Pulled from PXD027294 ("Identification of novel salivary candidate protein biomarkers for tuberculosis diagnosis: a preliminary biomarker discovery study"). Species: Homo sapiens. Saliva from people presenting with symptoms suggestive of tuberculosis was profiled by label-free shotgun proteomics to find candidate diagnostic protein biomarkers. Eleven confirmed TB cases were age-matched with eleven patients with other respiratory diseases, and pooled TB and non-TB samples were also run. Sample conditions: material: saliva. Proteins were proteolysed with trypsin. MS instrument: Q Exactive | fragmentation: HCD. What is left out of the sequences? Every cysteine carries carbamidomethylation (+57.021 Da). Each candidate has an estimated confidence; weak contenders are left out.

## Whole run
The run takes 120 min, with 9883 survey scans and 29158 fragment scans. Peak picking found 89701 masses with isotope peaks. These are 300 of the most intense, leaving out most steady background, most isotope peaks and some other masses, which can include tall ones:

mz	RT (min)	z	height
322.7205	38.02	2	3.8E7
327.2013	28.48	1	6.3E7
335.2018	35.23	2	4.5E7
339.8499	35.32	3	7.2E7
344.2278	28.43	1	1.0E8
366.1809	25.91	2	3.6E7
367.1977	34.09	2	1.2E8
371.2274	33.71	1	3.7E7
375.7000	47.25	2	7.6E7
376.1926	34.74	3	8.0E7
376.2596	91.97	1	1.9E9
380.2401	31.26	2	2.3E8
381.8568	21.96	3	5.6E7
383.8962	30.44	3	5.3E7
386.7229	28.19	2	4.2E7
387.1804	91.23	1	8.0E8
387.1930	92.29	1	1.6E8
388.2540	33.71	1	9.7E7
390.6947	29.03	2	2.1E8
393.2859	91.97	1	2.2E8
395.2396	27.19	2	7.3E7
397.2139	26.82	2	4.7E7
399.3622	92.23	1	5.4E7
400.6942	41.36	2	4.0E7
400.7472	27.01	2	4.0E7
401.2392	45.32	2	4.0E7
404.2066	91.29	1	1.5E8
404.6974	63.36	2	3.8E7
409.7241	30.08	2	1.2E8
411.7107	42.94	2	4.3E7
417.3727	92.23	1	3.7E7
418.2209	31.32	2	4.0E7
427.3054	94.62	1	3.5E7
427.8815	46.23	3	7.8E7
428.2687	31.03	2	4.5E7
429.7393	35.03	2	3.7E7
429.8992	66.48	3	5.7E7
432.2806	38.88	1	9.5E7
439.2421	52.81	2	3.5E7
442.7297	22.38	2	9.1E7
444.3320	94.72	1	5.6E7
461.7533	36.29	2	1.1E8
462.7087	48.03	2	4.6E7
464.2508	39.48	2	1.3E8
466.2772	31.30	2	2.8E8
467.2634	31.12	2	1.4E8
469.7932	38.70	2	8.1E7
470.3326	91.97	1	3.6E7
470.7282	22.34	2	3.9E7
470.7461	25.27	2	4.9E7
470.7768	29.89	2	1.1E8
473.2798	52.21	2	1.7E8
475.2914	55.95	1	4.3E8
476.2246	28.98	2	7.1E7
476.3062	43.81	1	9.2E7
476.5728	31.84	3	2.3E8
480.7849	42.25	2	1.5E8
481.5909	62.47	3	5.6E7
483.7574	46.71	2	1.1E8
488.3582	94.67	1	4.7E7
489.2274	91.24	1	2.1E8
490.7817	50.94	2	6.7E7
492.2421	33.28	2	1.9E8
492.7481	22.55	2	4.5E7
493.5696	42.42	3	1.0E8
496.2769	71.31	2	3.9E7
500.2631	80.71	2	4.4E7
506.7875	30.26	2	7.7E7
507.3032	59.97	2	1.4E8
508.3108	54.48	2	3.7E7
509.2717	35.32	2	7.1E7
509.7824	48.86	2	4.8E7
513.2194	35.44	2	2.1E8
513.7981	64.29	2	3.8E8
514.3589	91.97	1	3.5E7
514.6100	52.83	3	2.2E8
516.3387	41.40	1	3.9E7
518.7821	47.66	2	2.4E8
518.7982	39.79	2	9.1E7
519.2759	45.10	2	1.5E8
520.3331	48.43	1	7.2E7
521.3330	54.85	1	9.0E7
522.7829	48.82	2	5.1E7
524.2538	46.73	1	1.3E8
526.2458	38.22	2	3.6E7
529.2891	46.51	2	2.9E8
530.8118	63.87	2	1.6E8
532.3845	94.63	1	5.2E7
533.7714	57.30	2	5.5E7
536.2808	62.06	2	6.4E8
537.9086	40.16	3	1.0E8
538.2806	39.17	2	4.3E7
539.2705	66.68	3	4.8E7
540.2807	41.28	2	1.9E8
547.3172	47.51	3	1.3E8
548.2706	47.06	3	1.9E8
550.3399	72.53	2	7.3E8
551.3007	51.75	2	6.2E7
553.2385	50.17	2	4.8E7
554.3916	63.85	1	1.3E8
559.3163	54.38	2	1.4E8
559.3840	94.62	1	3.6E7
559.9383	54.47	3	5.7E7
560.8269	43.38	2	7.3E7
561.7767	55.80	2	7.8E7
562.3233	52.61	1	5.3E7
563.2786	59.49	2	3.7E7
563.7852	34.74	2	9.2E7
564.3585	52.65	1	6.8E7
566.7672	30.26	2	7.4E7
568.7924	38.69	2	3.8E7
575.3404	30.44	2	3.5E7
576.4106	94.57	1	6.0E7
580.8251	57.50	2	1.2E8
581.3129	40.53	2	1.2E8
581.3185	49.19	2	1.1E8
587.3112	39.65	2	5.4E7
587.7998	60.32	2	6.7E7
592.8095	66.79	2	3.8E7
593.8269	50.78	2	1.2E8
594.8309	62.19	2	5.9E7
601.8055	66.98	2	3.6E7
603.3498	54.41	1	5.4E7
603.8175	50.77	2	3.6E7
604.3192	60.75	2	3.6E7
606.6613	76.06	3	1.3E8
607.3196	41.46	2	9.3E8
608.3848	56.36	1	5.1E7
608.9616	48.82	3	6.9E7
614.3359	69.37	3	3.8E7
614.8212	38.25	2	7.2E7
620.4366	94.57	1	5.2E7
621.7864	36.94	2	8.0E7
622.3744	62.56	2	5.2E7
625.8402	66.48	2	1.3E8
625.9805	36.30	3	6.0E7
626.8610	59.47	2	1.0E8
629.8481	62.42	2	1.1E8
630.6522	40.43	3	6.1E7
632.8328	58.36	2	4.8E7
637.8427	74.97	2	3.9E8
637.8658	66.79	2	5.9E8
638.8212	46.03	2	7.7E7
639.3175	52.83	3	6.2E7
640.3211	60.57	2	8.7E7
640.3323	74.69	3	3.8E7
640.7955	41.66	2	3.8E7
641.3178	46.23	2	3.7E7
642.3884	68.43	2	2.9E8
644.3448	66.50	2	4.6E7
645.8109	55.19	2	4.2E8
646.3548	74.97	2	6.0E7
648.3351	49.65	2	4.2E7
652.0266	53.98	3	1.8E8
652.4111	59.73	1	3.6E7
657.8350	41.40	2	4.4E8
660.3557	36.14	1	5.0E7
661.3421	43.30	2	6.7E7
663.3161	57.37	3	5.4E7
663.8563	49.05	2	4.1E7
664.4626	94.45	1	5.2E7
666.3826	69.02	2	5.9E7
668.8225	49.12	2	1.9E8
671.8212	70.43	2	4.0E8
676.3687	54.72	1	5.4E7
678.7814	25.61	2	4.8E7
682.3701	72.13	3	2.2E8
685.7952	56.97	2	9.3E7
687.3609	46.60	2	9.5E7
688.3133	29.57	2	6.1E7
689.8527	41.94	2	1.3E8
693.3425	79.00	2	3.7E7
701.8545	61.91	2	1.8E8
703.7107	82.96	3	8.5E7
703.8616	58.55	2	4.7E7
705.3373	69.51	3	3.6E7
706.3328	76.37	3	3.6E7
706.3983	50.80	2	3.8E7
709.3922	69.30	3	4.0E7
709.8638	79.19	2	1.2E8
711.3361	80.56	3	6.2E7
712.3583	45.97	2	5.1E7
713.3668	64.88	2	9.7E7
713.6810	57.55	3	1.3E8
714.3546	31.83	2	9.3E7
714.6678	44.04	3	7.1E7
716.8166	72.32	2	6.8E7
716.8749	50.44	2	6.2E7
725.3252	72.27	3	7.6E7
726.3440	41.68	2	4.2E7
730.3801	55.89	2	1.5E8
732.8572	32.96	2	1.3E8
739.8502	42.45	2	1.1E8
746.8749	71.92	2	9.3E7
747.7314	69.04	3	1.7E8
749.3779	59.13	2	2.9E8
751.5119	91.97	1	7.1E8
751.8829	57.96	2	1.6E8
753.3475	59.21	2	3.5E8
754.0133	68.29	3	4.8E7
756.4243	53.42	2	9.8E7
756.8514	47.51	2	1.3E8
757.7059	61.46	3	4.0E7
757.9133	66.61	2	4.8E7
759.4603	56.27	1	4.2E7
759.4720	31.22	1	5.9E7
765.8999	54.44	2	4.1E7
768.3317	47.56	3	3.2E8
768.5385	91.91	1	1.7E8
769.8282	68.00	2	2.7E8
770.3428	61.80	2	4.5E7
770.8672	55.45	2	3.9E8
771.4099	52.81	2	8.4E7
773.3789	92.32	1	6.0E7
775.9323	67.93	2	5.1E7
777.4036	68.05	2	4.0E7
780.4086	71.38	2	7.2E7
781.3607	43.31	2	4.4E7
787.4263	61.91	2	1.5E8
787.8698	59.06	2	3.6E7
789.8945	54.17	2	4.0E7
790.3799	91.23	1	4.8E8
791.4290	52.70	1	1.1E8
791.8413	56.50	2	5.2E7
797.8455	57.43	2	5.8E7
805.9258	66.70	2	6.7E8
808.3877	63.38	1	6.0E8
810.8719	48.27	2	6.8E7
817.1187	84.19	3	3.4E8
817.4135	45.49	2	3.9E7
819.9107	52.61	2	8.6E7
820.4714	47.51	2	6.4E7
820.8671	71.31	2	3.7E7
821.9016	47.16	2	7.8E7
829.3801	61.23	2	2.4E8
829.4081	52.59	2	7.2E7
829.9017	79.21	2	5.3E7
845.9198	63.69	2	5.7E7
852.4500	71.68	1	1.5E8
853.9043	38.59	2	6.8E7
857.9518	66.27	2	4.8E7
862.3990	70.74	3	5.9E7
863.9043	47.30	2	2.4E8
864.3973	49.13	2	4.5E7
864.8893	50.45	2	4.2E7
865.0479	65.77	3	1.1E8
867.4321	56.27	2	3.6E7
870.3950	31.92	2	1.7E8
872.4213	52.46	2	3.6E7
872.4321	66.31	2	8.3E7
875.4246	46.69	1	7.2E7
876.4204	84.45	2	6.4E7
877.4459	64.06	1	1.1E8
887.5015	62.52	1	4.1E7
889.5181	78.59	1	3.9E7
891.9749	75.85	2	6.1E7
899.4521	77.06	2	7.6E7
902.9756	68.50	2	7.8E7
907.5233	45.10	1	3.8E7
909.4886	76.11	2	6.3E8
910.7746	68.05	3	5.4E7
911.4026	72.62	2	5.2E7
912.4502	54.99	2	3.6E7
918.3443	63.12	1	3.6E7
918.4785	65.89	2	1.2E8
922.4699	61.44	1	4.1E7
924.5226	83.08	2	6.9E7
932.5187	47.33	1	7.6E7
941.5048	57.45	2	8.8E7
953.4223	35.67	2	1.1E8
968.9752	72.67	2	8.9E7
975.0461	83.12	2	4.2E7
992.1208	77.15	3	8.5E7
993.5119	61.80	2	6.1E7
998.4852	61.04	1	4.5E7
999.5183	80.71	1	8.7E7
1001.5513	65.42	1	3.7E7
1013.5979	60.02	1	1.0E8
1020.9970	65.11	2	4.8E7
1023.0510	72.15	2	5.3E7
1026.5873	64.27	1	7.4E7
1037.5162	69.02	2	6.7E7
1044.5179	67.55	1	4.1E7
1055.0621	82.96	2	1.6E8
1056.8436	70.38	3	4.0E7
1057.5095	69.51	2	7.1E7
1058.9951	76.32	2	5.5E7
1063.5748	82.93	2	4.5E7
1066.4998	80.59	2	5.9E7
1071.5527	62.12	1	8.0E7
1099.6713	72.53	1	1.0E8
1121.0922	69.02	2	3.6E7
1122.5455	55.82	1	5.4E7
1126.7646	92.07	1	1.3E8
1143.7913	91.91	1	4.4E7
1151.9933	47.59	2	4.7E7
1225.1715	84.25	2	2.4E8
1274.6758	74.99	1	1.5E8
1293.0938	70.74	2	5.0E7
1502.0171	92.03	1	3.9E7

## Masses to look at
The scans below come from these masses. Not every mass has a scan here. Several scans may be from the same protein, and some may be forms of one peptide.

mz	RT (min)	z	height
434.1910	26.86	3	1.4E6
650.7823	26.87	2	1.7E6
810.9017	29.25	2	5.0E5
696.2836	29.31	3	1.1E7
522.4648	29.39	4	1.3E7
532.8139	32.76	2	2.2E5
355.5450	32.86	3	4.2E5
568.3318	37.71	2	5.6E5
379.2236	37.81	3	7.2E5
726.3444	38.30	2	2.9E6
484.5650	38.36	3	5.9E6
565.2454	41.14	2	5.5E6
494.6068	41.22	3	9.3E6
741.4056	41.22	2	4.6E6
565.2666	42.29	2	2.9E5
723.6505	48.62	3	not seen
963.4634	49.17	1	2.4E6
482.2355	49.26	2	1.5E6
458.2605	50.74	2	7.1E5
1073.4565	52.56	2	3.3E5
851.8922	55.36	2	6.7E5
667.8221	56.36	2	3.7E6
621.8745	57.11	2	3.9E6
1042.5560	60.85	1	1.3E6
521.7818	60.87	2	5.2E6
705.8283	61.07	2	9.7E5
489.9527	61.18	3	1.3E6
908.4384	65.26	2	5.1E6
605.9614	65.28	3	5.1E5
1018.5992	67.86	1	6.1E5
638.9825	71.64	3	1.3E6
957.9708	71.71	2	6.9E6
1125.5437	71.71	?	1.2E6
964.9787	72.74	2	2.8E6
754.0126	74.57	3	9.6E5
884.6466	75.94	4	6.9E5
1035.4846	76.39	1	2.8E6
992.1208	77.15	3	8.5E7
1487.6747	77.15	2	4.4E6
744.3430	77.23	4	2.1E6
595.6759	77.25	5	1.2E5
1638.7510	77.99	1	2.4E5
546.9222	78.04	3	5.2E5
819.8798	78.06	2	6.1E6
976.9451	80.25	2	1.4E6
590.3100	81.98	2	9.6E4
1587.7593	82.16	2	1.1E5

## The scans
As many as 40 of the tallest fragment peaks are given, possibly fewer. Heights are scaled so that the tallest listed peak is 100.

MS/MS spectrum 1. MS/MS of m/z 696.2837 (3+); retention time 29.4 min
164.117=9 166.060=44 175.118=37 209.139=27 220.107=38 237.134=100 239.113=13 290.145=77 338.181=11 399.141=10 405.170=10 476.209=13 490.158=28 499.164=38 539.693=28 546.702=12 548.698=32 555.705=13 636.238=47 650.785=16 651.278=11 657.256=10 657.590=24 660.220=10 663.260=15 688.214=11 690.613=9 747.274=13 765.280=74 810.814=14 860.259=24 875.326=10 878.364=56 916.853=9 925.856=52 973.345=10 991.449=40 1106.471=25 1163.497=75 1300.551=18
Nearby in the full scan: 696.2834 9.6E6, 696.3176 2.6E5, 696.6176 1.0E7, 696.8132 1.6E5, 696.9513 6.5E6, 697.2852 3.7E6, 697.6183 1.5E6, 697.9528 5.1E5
Top hit: VHTECCHGDLLECADDR
Confidence: 99%
Source protein: Albumin (ALB, P02768)
Peaks accounted for: y1 (175.118); a2 (209.139); b2 (237.134); internal HT (239.113); y2 (290.145); b3 (338.181); y3 (405.170); y4 (476.209); b9-H2O(2+) (539.693); b9(2+) (548.698); y5 (636.238); y11(2+) (650.785); y16(3+) (663.260); y6-H2O (747.274); y6 (765.280); y13(2+) (810.814); y14(2+) (875.326); y7 (878.364); y15-H2O(2+) (916.853); y15(2+) (925.856); y8 (991.449); y9 (1106.471); y10 (1163.497); y11 (1300.551)

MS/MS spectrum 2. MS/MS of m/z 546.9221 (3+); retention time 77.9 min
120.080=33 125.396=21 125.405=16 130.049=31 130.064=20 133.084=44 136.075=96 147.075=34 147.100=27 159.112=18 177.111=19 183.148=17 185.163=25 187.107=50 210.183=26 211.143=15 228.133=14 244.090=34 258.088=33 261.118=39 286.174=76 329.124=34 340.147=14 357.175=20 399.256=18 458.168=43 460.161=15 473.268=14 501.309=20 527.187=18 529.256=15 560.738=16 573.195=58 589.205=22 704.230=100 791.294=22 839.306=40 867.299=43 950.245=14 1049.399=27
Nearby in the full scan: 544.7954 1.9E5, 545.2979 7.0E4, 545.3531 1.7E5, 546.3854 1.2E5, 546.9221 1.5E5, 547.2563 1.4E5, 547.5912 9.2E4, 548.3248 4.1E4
Top hit: MPCAEDYLSVVLNQ
Confidence: 99%
Source protein: Albumin (ALB, P02768)
Peaks accounted for: y1-NH3 (130.049); imm. Y (136.075); y1 (147.075); y2-NH3 (244.090); y2 (261.118); internal SVV (286.174); internal PCA (329.124); y3-NH3 (357.175); internal LSVV (399.256); internal PCAE (458.168); b4 (460.161); y4 (473.268); internal PCAED (573.195); b5 (589.205); b6 (704.230); b7 (867.299); b9-H2O (1049.399)

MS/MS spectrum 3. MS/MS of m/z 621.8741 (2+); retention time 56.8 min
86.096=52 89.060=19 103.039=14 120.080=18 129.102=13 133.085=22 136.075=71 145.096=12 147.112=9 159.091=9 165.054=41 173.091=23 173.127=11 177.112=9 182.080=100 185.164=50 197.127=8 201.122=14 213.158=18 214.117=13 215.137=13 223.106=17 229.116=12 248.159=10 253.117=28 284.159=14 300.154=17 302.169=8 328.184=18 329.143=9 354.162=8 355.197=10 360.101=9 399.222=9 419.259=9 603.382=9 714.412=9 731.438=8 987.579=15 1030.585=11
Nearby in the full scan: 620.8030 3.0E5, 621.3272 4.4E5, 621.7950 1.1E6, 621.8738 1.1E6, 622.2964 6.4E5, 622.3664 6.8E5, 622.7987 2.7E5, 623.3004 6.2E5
Top hit: DVNVAIAAIKTK
Confidence: 90%
Source protein: Tubulin alpha-8 chain (TUBA8, Q9NY65)
Peaks accounted for: imm. L/I (86.096); y1-H2O (129.102); y1 (147.112); y2 (248.159); b3 (329.143)

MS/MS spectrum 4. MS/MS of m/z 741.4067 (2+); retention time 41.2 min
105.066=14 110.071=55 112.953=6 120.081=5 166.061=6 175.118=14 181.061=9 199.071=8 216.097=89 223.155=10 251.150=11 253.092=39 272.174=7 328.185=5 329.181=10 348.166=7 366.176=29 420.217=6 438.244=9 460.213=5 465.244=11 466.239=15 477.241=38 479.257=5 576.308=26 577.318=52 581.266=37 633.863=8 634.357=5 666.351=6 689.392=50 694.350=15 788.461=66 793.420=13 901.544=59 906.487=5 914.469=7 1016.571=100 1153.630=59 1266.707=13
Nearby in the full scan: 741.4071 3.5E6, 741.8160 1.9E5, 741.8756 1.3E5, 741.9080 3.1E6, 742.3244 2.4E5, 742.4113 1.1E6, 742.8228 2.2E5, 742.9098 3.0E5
Top hit: SQIHDIVLVGGSTR
Confidence: 99%
Source protein: Heat shock cognate 71 kDa protein (HSPA8, P11142)
Peaks accounted for: imm. H (110.071); y1 (175.118); b2-NH3 (199.071); b2 (216.097); internal IH-CO (223.155); internal IH (251.150); internal HD (253.092); internal DIV (328.185); b3 (329.181); internal IHD (366.176); y4 (420.217); a4 (438.244); y5-NH3 (460.213); internal HDIV (465.244); b4 (466.239); y5 (477.241); internal IHDI (479.257); y6 (576.308); y11(2+) (577.318); b5 (581.266); y12(2+) (633.863); a6 (666.351); y7 (689.392); b6 (694.350); y8 (788.461); b7 (793.420); y9 (901.544); y10 (1016.571); y11 (1153.630); y12 (1266.707)

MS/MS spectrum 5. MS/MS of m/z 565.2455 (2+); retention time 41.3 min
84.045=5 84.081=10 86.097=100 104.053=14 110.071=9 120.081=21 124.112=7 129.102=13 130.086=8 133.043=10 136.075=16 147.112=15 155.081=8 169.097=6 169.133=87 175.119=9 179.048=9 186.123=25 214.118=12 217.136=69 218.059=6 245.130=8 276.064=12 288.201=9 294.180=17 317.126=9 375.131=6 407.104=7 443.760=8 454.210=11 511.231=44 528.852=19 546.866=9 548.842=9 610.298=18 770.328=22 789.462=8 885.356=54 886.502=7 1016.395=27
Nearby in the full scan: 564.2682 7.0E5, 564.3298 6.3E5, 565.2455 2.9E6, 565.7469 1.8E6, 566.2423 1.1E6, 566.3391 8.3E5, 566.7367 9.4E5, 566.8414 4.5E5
Top hit: IMDCVGCFK
Confidence: 99%
Source protein: ERO1-like protein alpha (ERO1A, Q96HE7)
Peaks accounted for: imm. K-NH3 (84.081); imm. L/I (86.097); imm. M (104.053); imm. F (120.081); y1-H2O (129.102); y1-NH3 (130.086); imm. C(cam) (133.043); y1 (147.112); a2 (217.136); internal GC (218.059); b2 (245.130); internal DC (276.064); y2 (294.180); internal CVG (317.126); internal DCV (375.131); internal MDC (407.104); y3 (454.210); y4 (511.231); y5 (610.298); y6 (770.328); y7 (885.356); y8 (1016.395)

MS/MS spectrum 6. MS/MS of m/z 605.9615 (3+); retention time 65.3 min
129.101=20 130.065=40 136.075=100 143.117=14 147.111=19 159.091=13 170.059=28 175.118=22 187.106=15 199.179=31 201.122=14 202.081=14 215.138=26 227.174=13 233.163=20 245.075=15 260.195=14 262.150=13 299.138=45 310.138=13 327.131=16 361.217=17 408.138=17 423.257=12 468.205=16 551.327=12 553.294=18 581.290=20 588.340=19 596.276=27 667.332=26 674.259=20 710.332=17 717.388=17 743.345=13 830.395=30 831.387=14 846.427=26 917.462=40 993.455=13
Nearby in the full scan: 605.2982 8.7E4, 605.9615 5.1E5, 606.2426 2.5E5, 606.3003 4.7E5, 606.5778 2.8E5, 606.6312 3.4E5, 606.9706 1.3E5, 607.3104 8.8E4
Top hit: IEPPDTGLYYDEYLK
Confidence: 99%
Source protein: Nucleobindin-2 (NUCB2, P80303)
Peaks accounted for: y1-H2O (129.101); imm. Y (136.075); y1 (147.111); a2 (215.138); y2 (260.195); internal PPD (310.138); internal YDE (408.138); y3 (423.257); internal PPDTG (468.205); internal PPDTGL (581.290); y5 (667.332); b7 (710.332); y6 (830.395); y7 (993.455)

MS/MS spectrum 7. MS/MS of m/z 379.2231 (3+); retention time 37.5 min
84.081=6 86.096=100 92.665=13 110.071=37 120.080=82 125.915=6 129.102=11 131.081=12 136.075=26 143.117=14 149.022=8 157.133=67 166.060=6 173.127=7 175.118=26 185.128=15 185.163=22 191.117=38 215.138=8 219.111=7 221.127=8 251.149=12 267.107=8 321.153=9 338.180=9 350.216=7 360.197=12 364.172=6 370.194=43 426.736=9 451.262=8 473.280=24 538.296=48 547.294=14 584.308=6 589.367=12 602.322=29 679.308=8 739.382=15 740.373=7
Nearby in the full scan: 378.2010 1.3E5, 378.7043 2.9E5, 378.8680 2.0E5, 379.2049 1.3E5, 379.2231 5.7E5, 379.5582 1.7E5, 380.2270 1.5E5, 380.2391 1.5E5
Top hit: ALVLHELGAGR
Confidence: 99%
Source protein: Thymidine phosphorylase (TYMP, P19971)
Peaks accounted for: imm. L/I (86.096); imm. H (110.071); a2 (157.133); y1 (175.118); b2 (185.128); internal LH (251.149); internal HE (267.107); internal VLH (350.216); y4 (360.197); y7(2+) (370.194); y8(2+) (426.736); y5 (473.280); y6-H2O (584.308); y6 (602.322); y7 (739.382)

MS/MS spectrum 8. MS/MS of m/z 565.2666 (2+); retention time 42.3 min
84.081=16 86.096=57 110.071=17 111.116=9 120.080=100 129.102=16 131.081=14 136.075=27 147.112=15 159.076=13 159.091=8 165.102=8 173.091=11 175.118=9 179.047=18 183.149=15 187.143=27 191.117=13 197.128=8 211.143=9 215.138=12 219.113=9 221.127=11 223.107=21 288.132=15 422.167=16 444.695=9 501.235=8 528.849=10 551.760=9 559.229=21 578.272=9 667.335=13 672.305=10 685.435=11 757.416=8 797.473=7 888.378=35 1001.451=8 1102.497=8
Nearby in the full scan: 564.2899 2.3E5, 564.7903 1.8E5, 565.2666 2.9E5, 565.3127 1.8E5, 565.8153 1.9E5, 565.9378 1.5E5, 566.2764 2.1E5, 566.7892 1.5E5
Top hit: QLSELHCDK
Confidence: 99%
Source protein: Hemoglobin subunit delta (HBD, P02042) (or a close relative)
Peaks accounted for: imm. K-NH3 (84.081); imm. L/I (86.096); imm. H (110.071); y1-H2O (129.102); y1 (147.112); y3 (422.167); y7(2+) (444.695); y8(2+) (501.235); y4 (559.229); y5 (672.305); y7 (888.378); y8 (1001.451)

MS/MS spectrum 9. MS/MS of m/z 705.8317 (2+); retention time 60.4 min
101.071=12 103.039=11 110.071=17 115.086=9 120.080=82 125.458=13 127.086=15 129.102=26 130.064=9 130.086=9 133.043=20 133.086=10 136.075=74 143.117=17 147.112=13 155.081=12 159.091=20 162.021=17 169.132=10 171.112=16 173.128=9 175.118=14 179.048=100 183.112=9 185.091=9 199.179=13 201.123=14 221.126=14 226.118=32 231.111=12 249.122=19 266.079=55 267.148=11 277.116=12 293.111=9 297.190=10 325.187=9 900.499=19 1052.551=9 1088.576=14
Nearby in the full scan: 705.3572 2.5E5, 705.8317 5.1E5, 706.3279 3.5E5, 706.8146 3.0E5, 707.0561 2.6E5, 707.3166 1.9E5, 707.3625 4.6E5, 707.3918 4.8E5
Top hit: GPAVGIDLGTTYSC
Confidence: 85%
Competing matches: another sequence or form (confidence 15%)
Source protein: Heat shock cognate 71 kDa protein (HSPA8, P11142)
Peaks accounted for: a2 (127.086); imm. C(cam) (133.043); imm. Y (136.075); b2 (155.081); y1 (179.048); b3 (226.118); y2 (266.079); a4 (297.190); b4 (325.187)

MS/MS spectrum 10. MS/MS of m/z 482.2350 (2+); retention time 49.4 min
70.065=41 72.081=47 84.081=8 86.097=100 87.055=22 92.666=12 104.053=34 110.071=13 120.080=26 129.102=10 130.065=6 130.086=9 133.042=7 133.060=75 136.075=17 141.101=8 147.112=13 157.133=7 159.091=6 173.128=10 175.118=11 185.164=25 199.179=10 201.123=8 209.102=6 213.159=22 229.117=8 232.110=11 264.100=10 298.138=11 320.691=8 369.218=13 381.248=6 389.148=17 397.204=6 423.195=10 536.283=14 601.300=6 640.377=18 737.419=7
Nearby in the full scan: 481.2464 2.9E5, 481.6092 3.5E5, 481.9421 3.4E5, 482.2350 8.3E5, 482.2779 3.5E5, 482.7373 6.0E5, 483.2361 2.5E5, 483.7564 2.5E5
Top hit: LVVECVMN
Confidence: 95%
Source protein: Fatty acid-binding protein 5 (FABP5, Q01469)
Peaks accounted for: imm. V (72.081); imm. L/I (86.097); imm. N (87.055); imm. M (104.053); imm. C(cam) (133.042); y1 (133.060); a2 (185.164); internal VE-CO (201.123); b2 (213.159); internal VE (229.117); y2 (264.100); internal VEC (389.148); b5 (601.300)

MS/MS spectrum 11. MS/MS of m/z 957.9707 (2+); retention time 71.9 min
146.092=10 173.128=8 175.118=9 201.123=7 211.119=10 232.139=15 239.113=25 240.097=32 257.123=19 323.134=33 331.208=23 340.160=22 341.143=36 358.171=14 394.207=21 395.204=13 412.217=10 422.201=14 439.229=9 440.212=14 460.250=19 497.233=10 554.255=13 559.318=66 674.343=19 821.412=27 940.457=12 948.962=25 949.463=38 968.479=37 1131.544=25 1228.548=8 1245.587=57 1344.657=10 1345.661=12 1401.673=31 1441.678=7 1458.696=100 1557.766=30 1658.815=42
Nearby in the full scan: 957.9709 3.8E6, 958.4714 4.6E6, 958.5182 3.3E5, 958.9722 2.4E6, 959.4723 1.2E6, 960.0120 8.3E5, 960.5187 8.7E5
Top hit: QQTVGGVNYFFDVEVGR
Confidence: 99%
Source protein: Cystatin-SN (CST1, P01037)
Peaks accounted for: internal TV-CO (173.128); y1 (175.118); internal TV (201.123); y2 (232.139); b2-H2O (239.113); b2-NH3 (240.097); b2 (257.123); y3 (331.208); b3-H2O (340.160); b3-NH3 (341.143); b3 (358.171); b4-H2O (439.229); b4-NH3 (440.212); y4 (460.250); b5-NH3 (497.233); b6-NH3 (554.255); y5 (559.318); y6 (674.343); y7 (821.412); prec-H2O(2+) (948.962); prec-NH3(2+) (949.463); y8 (968.479); y9 (1131.544); y10-NH3 (1228.548); y10 (1245.587); y11 (1344.657); y11 13C (1345.661); y12 (1401.673); y13-NH3 (1441.678); y13 (1458.696); y14 (1557.766); y15 (1658.815)

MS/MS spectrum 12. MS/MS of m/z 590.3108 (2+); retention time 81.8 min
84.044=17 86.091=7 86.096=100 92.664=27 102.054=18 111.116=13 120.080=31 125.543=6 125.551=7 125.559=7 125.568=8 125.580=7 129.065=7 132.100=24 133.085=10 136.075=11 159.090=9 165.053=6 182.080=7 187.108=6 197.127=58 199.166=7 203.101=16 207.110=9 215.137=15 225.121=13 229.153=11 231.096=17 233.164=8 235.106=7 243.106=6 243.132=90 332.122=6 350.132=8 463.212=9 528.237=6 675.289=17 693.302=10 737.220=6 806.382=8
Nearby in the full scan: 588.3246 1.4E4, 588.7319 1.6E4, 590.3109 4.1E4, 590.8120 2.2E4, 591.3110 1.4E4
Top hit: TELDSFLIEI
Confidence: 65%
Competing matches: another sequence or form (confidence 35%)
Source protein: 6-phosphogluconate dehydrogenase, decarboxylating (PGD, P52209), if the peptide is right
Peaks accounted for: imm. E-H2O (84.044); imm. L/I (86.096); imm. E (102.054); imm. F (120.080); y1 (132.100); a2 (203.101); b2 (231.096); internal SF (235.106); y2-H2O (243.132); b5-H2O (528.237); b6-H2O (675.289); b6 (693.302); b7 (806.382)

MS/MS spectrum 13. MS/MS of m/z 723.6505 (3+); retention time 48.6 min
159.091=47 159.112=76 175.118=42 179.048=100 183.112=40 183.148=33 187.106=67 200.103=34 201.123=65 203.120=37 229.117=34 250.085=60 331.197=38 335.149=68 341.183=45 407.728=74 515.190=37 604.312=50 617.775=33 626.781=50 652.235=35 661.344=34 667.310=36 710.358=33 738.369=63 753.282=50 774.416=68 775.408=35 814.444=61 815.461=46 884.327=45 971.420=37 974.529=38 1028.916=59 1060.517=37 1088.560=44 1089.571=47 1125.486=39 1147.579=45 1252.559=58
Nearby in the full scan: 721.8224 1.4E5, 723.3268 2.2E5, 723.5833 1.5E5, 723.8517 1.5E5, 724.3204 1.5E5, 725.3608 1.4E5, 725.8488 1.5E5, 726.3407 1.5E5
Top hit: IDQGNRPLFEDMTDSDCR
Confidence: 90%
Source protein: Interleukin-18 (IL18, Q14116)
Peaks accounted for: y1 (175.118); a2 (201.123); b2 (229.117); y2 (335.149); y5 (652.235); b6-NH3 (667.310); y6 (753.282); y7 (884.327)

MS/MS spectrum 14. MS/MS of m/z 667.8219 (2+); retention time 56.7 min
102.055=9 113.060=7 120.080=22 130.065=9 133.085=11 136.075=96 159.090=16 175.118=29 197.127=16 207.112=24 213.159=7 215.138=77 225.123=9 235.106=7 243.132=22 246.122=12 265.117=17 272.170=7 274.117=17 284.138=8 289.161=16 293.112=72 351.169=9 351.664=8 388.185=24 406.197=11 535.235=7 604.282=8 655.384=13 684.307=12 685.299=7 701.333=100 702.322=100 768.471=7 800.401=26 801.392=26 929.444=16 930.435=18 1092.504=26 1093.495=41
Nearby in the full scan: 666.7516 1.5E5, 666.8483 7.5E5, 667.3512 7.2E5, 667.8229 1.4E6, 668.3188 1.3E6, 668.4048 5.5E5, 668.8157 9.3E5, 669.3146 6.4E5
Top hit: EIYEVPWENR
Confidence: 99%
Source protein: Cystatin-SN (CST1, P01037)
Peaks accounted for: a1 (102.055); imm. Y (136.075); imm. W (159.090); y1 (175.118); internal VP (197.127); a2 (215.138); b2-H2O (225.123); b2 (243.132); internal YE-CO (265.117); internal PW (284.138); y2 (289.161); internal YE (293.112); y5(2+) (351.169); b3-H2O (388.185); b3 (406.197); b4 (535.235); y4 (604.282); y5-NH3 (684.307); y5 (701.333); y6 (800.401); y7 (929.444); y8 (1092.504)

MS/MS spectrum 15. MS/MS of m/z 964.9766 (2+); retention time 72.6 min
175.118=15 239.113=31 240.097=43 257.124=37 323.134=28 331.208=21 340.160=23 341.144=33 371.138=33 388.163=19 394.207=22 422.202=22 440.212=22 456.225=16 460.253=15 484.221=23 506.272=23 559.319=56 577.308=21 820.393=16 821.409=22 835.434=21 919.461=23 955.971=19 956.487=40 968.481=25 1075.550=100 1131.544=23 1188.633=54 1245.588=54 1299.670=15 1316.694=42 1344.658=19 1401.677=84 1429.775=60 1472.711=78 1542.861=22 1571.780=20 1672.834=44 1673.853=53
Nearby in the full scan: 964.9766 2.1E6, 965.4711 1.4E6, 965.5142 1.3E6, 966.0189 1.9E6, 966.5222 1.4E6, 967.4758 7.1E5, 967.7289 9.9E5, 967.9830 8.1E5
Top hit: no reliable match

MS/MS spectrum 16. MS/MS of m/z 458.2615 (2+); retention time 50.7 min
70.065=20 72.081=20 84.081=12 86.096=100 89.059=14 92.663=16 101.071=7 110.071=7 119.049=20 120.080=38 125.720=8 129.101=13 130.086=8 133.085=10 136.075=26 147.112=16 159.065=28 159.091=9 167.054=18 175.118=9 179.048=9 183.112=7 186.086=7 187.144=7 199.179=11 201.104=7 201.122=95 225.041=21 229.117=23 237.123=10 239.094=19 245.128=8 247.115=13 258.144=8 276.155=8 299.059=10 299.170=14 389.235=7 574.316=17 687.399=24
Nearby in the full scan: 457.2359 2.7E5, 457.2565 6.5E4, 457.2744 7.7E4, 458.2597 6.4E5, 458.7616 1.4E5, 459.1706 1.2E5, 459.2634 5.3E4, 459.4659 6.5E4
Top hit: DLLANIEK
Confidence: 99%
Source protein: Guanylate-binding protein 6 (GBP6, Q6ZN66)
Peaks accounted for: imm. K-NH3 (84.081); imm. L/I (86.096); y1-H2O (129.101); y1-NH3 (130.086); y1 (147.112); internal AN (186.086); a2 (201.122); b2 (229.117); y2-H2O (258.144); y2 (276.155); internal LAN (299.170); y3 (389.235); y5 (574.316); y6 (687.399)

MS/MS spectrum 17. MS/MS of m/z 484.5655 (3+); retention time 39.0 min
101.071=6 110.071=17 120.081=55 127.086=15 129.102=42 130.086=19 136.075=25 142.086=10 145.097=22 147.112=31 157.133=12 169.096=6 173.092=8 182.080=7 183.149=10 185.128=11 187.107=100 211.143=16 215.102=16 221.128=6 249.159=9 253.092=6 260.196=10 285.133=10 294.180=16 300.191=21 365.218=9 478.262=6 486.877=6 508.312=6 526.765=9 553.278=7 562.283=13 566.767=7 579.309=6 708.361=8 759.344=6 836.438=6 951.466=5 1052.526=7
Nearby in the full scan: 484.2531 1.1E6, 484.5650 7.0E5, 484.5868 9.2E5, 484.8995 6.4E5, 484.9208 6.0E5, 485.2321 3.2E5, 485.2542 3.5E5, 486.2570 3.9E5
Top hit: TAFHDNEETFLK
Confidence: 90%
Source protein: Albumin (ALB, P02768)
Peaks accounted for: imm. H (110.071); imm. F (120.081); y1-H2O (129.102); y1-NH3 (130.086); a2 (145.097); y1 (147.112); b2 (173.092); y2 (260.196); y4 (508.312); y9(2+) (566.767)

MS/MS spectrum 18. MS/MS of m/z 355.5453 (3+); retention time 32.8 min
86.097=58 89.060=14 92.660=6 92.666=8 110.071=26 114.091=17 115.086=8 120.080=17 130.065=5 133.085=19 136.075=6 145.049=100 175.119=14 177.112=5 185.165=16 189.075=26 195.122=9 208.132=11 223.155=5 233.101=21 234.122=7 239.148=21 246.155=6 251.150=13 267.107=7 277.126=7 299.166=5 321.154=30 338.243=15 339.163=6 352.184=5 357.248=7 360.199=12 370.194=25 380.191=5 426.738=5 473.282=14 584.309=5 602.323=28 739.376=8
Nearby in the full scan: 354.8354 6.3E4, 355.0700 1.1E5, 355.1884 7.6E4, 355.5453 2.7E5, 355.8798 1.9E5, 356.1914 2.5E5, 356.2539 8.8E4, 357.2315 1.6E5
Compared with scan 7, this peptide measures about 71.03 Da lighter. Shared peaks include scan 7's y1, y4, y5, y6, y7, y7(2+) and y8(2+).
Top hit: LVLHELGAGR
Confidence: 99%
Source protein: Thymidine phosphorylase (TYMP, P19971)
Peaks accounted for: imm. L/I (86.097); imm. H (110.071); y1 (175.119); a2 (185.165); y4 (360.199); y7(2+) (370.194); internal LHE (380.191); y8(2+) (426.738); y5 (473.282); y6-H2O (584.309); y6 (602.323); y7 (739.376)

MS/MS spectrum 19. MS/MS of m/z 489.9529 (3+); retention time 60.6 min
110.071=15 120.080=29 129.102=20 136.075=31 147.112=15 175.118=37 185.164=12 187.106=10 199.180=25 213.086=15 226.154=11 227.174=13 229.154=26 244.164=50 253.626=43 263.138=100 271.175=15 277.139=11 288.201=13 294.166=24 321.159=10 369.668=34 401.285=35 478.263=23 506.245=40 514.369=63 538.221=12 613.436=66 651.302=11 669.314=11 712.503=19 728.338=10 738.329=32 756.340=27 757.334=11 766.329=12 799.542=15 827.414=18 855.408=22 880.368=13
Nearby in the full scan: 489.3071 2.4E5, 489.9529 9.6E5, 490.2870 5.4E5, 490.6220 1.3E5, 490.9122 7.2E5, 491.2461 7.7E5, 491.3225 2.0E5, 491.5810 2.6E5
Top hit: RHPDYSVVLLLR
Confidence: 99%
Source protein: Albumin (ALB, P02768)
Peaks accounted for: imm. H (110.071); imm. Y (136.075); y1 (175.118); b3-H2O(2+) (187.106); internal LL-CO (199.180); internal PD (213.086); internal LL (227.174); b4(2+) (253.626); y2-NH3 (271.175); b2-NH3 (277.139); y2 (288.201); b2 (294.166); b6-H2O(2+) (369.668); y3 (401.285); b4 (506.245); y4 (514.369); y5 (613.436); b5-H2O (651.302); b5 (669.314); y6 (712.503); b6-H2O (738.329); b6 (756.340); y7 (799.542); a7 (827.414); b7 (855.408)

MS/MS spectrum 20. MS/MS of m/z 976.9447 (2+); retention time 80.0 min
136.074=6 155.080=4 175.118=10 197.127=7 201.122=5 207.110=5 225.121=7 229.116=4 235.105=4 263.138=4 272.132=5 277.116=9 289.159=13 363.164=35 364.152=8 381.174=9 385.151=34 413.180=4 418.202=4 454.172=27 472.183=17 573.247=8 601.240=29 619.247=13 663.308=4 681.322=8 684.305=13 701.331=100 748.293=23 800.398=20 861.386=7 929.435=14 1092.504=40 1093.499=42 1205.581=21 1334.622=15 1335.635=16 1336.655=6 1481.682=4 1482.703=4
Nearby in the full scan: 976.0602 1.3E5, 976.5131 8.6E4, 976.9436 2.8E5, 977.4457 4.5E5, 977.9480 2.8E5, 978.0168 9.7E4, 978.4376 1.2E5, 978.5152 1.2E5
Relative to scan 14, this peptide measures about 618.25 Da heavier. Recurring here: that scan's y1, y2, y5, y6, y7 and y8. Shifted by that mass: that scan's b2 to 861.386 (b7 here).
Top hit: [Gln->pyro-Glu]-QLCSFEIYEVPWENR
Confidence: 99%
Source protein: Cystatin-SN (CST1, P01037)
Peaks accounted for: imm. Y (136.074); y1 (175.118); a2 (197.127); internal EV-CO (201.122); b2-H2O (207.110); b2 (225.121); internal EV (229.116); internal SF (235.105); y2-NH3 (272.132); internal FE (277.116); y2 (289.159); b3 (385.151); internal PWE (413.180); y3 (418.202); b4-H2O (454.172); b4 (472.183); b5-H2O (601.240); b5 (619.247); y5-NH3 (684.305); y5 (701.331); b6 (748.293); y6 (800.398); b7 (861.386); y7 (929.435); y8 (1092.504); y8 13C (1093.499); y9 (1205.581); y10 (1334.622); y10 13C (1335.635); y11 (1481.682)

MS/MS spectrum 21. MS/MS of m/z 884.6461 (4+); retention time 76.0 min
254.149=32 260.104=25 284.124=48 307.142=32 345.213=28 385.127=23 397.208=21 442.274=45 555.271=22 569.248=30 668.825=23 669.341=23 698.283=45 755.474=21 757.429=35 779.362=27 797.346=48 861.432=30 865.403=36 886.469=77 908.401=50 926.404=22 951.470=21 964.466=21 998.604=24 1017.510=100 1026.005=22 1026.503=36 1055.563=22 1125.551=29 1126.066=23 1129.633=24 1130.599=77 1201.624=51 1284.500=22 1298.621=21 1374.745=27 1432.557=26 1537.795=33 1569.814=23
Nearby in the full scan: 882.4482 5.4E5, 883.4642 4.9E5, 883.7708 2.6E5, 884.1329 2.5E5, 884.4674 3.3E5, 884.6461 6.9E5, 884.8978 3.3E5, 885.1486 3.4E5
Top hit: not identified

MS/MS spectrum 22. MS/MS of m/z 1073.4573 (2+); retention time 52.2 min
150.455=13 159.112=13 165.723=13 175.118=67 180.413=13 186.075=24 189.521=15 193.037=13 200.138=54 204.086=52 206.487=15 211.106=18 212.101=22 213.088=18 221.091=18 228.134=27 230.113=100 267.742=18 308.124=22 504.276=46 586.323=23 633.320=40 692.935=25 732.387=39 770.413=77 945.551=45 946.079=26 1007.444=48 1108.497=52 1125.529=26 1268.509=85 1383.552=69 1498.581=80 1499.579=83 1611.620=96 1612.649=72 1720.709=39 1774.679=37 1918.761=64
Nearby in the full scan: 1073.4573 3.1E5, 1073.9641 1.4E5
Top hit: QVSGYLDDCTCDVETIDR
Confidence: 98%
Source protein: ERO1-like protein alpha (ERO1A, Q96HE7)
Peaks accounted for: y1 (175.118); a2 (200.138); b2-NH3 (211.106); internal GY (221.091); b2 (228.134); internal SGY (308.124); y4 (504.276); y5 (633.320); y6 (732.387); y8 (1007.444); y9 (1108.497); y10 (1268.509); y11 (1383.552); y12 (1498.581); y12 13C (1499.579); y16 (1918.761)

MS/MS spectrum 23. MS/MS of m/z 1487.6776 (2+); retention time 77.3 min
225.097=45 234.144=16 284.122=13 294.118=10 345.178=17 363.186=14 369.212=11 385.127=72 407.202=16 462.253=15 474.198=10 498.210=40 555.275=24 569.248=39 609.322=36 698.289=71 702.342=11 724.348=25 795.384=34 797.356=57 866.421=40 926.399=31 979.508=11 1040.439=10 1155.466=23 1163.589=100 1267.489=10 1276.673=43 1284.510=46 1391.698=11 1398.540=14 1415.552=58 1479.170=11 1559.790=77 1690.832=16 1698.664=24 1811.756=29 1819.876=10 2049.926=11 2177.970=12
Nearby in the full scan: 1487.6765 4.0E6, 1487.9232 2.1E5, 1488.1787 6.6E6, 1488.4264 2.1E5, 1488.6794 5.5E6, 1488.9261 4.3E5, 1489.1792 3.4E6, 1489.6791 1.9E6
Top hit: SHCIAEVENDEMPADLPSLAADFVESK
Confidence: 99%
Source protein: Albumin (ALB, P02768)
Peaks accounted for: b2 (225.097); y2 (234.144); internal PAD (284.122); y3-H2O (345.178); y3 (363.186); internal PSLA (369.212); b3 (385.127); y4 (462.253); internal CIAE (474.198); b4 (498.210); internal PSLAAD (555.275); b5 (569.248); y5 (609.322); b6 (698.289); y6 (724.348); y7 (795.384); b7 (797.356); y8 (866.421); b8 (926.399); y9 (979.508); b9 (1040.439); b10 (1155.466); y11 (1163.589); b11-NH3 (1267.489); y12 (1276.673); b11 (1284.510); y13 (1391.698); b12 (1415.552); y15 (1559.790); y16 (1690.832); b15 (1698.664); b16 (1811.756); y17 (1819.876); y20 (2177.970)

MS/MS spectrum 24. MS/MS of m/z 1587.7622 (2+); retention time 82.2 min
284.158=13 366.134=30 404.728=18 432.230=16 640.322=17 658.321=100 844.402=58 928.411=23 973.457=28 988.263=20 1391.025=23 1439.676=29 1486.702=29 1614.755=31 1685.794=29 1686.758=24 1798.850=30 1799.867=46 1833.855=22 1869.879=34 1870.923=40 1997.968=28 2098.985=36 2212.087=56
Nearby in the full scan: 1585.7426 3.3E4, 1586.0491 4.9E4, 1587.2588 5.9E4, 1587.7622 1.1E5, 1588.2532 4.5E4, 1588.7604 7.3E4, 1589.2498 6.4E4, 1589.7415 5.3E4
Top hit: GMDLEETSVLTQALAQSGQQLEWPEAWR at M+1
Confidence: 90%
Source protein: Thymidine phosphorylase (TYMP, P19971)
Peaks accounted for: y3 (432.230); y5-H2O (640.322); y5 (658.321); y6 (844.402); y7 (973.457); y12 (1486.702); y13 (1614.755); y14 (1685.794); y15 (1798.850); y15 13C (1799.867); y16 (1869.879); y17 (1997.968); y18 (2098.985); y19 (2212.087)

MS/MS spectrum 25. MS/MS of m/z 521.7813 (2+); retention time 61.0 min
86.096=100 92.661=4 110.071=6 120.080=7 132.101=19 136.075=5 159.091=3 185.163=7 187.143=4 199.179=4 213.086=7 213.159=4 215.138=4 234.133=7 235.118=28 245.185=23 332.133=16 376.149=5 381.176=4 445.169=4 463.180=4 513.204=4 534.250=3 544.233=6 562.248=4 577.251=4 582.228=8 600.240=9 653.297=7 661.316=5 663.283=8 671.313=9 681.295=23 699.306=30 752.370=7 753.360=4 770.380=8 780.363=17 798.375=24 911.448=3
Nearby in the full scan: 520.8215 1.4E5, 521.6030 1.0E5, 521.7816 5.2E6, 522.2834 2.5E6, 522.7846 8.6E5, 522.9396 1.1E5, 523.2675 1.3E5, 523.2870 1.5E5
Top hit: HPDYSVVLL
Confidence: 99%
Source protein: Albumin (ALB, P02768)
Peaks accounted for: imm. L/I (86.096); imm. H (110.071); y1 (132.101); imm. Y (136.075); internal VL-CO (185.163); internal PD (213.086); internal VL (213.159); b2 (235.118); y2 (245.185); b3-H2O (332.133); internal PDY (376.149); internal PDYS (463.180); b4 (513.204); internal PDYSV (562.248); b5-H2O (582.228); b5 (600.240); internal PDYSVV (661.316); a6 (671.313); b6-H2O (681.295); b6 (699.306); a7 (770.380); b7-H2O (780.363); b7 (798.375)

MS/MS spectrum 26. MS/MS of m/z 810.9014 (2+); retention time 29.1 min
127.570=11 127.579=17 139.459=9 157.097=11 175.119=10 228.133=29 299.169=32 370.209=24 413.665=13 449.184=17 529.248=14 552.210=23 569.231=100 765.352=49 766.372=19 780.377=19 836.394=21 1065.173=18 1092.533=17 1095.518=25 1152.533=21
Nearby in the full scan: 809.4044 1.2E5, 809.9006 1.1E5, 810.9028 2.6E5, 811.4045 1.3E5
Top hit: VQAAVGTSAAPVPSDNH
Confidence: 99%
Source protein: Apolipoprotein E (APOE, P02649)
Peaks accounted for: internal VG (157.097); b2 (228.133); b3 (299.169); b4 (370.209); y5-NH3 (552.210); y5 (569.231); y7 (765.352); y8 (836.394); y11 (1095.518); y12 (1152.533)

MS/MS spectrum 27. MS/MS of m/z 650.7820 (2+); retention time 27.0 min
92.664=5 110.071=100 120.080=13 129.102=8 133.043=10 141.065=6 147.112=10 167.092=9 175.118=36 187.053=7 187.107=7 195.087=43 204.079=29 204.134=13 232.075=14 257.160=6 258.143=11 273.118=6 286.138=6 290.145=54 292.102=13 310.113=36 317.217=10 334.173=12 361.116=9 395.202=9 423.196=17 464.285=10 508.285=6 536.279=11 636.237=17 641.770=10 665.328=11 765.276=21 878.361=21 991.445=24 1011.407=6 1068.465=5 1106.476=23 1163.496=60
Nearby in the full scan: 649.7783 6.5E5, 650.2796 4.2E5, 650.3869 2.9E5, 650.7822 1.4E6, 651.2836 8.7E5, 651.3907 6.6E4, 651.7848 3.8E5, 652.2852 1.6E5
Compared with scan 1, the neutral mass is about 786.28 Da lighter. The peaks in common include that scan's y1, y2, y5, y6, y7, y8, y9 and y10.
Top hit: HGDLLECADDR
Confidence: 99%
Source protein: Albumin (ALB, P02768)
Peaks accounted for: imm. H (110.071); imm. C(cam) (133.043); a2 (167.092); y1 (175.118); b2 (195.087); internal CA-CO (204.079); internal CA (232.075); y2-NH3 (273.118); internal GDL (286.138); y2 (290.145); b3-H2O (292.102); b3 (310.113); internal ECA (361.116); a4 (395.202); b4 (423.196); a5 (508.285); b5 (536.279); y5 (636.237); prec-H2O(2+) (641.770); b6 (665.328); y6 (765.276); y7 (878.361); y8 (991.445); b9 (1011.407); y9 (1106.476); y10 (1163.496)

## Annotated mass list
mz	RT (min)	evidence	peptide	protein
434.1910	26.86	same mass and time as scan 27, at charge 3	HGDLLECADDR	ALB
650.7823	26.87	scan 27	HGDLLECADDR	ALB
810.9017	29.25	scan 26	VQAAVGTSAAPVPSDNH	APOE
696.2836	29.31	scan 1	VHTECCHGDLLECADDR	ALB
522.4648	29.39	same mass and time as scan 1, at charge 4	VHTECCHGDLLECADDR	ALB
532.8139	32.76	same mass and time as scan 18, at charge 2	LVLHELGAGR	TYMP
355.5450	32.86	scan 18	LVLHELGAGR	TYMP
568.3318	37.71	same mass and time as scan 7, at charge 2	ALVLHELGAGR	TYMP
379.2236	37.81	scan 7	ALVLHELGAGR	TYMP
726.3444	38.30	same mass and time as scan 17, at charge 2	TAFHDNEETFLK	ALB
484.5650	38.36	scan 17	TAFHDNEETFLK	ALB
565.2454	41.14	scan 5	IMDCVGCFK	ERO1A
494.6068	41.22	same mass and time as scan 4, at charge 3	SQIHDIVLVGGSTR	HSPA8
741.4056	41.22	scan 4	SQIHDIVLVGGSTR	HSPA8
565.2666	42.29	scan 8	QLSELHCDK	HBD (or a close relative)
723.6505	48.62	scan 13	IDQGNRPLFEDMTDSDCR	IL18
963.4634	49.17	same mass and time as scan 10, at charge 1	LVVECVMN	FABP5
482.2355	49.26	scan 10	LVVECVMN	FABP5
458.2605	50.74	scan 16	DLLANIEK	GBP6
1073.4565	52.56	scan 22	QVSGYLDDCTCDVETIDR	ERO1A
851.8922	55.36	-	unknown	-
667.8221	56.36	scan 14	EIYEVPWENR	CST1
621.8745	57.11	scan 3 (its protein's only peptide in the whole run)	DVNVAIAAIKTK	TUBA8 (rests on one peptide)
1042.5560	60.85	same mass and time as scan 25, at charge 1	HPDYSVVLL	ALB
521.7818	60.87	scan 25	HPDYSVVLL	ALB
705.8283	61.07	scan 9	GPAVGIDLGTTYSC	HSPA8
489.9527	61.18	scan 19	RHPDYSVVLLLR	ALB
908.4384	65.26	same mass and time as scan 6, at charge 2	IEPPDTGLYYDEYLK	NUCB2
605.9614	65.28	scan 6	IEPPDTGLYYDEYLK	NUCB2
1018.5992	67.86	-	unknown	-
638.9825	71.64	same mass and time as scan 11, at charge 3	QQTVGGVNYFFDVEVGR	CST1
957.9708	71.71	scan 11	QQTVGGVNYFFDVEVGR	CST1
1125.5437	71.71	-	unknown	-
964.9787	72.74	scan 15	unknown	-
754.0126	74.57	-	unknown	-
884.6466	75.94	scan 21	unknown	-
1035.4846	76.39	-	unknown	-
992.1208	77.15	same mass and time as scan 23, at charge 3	SHCIAEVENDEMPADLPSLAADFVESK	ALB
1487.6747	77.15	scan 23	SHCIAEVENDEMPADLPSLAADFVESK	ALB
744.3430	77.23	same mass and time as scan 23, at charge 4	SHCIAEVENDEMPADLPSLAADFVESK	ALB
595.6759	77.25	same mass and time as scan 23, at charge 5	SHCIAEVENDEMPADLPSLAADFVESK	ALB
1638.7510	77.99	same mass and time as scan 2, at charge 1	MPCAEDYLSVVLNQ	ALB
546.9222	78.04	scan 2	MPCAEDYLSVVLNQ	ALB
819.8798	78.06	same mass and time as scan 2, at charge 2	MPCAEDYLSVVLNQ	ALB
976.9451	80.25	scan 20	[Gln->pyro-Glu]-QLCSFEIYEVPWENR	CST1
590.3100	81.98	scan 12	TELDSFLIEI (uncertain)	PGD, if the peptide is right
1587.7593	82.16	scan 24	GMDLEETSVLTQALAQSGQQLEWPEAWR at M+1	TYMP

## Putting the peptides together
- Scans 1, 2, 17, 19, 23, 25 and 27: 7 peptides of Albumin (ALB, P02768). These scans cover residues 149-160, 265-281, 311-337, 361-372 and 470-483 of its 609 residues.
- Scans 4 and 9: 2 peptides of Heat shock cognate 71 kDa protein (HSPA8, P11142). These scans cover residues 4-17 and 329-342 of its 646 residues.
- Scans 5 and 22: 2 peptides of ERO1-like protein alpha (ERO1A, Q96HE7). These scans cover residues 38-55 and 388-396 of its 468 residues.
- Scans 7, 18 and 24: 3 peptides of Thymidine phosphorylase (TYMP, P19971). These scans cover residues 82-109 and 398-408 of its 482 residues.
- Scans 11, 14 and 20: 3 peptides of Cystatin-SN (CST1, P01037). These scans cover residues 75-91 and 116-130 of its 141 residues.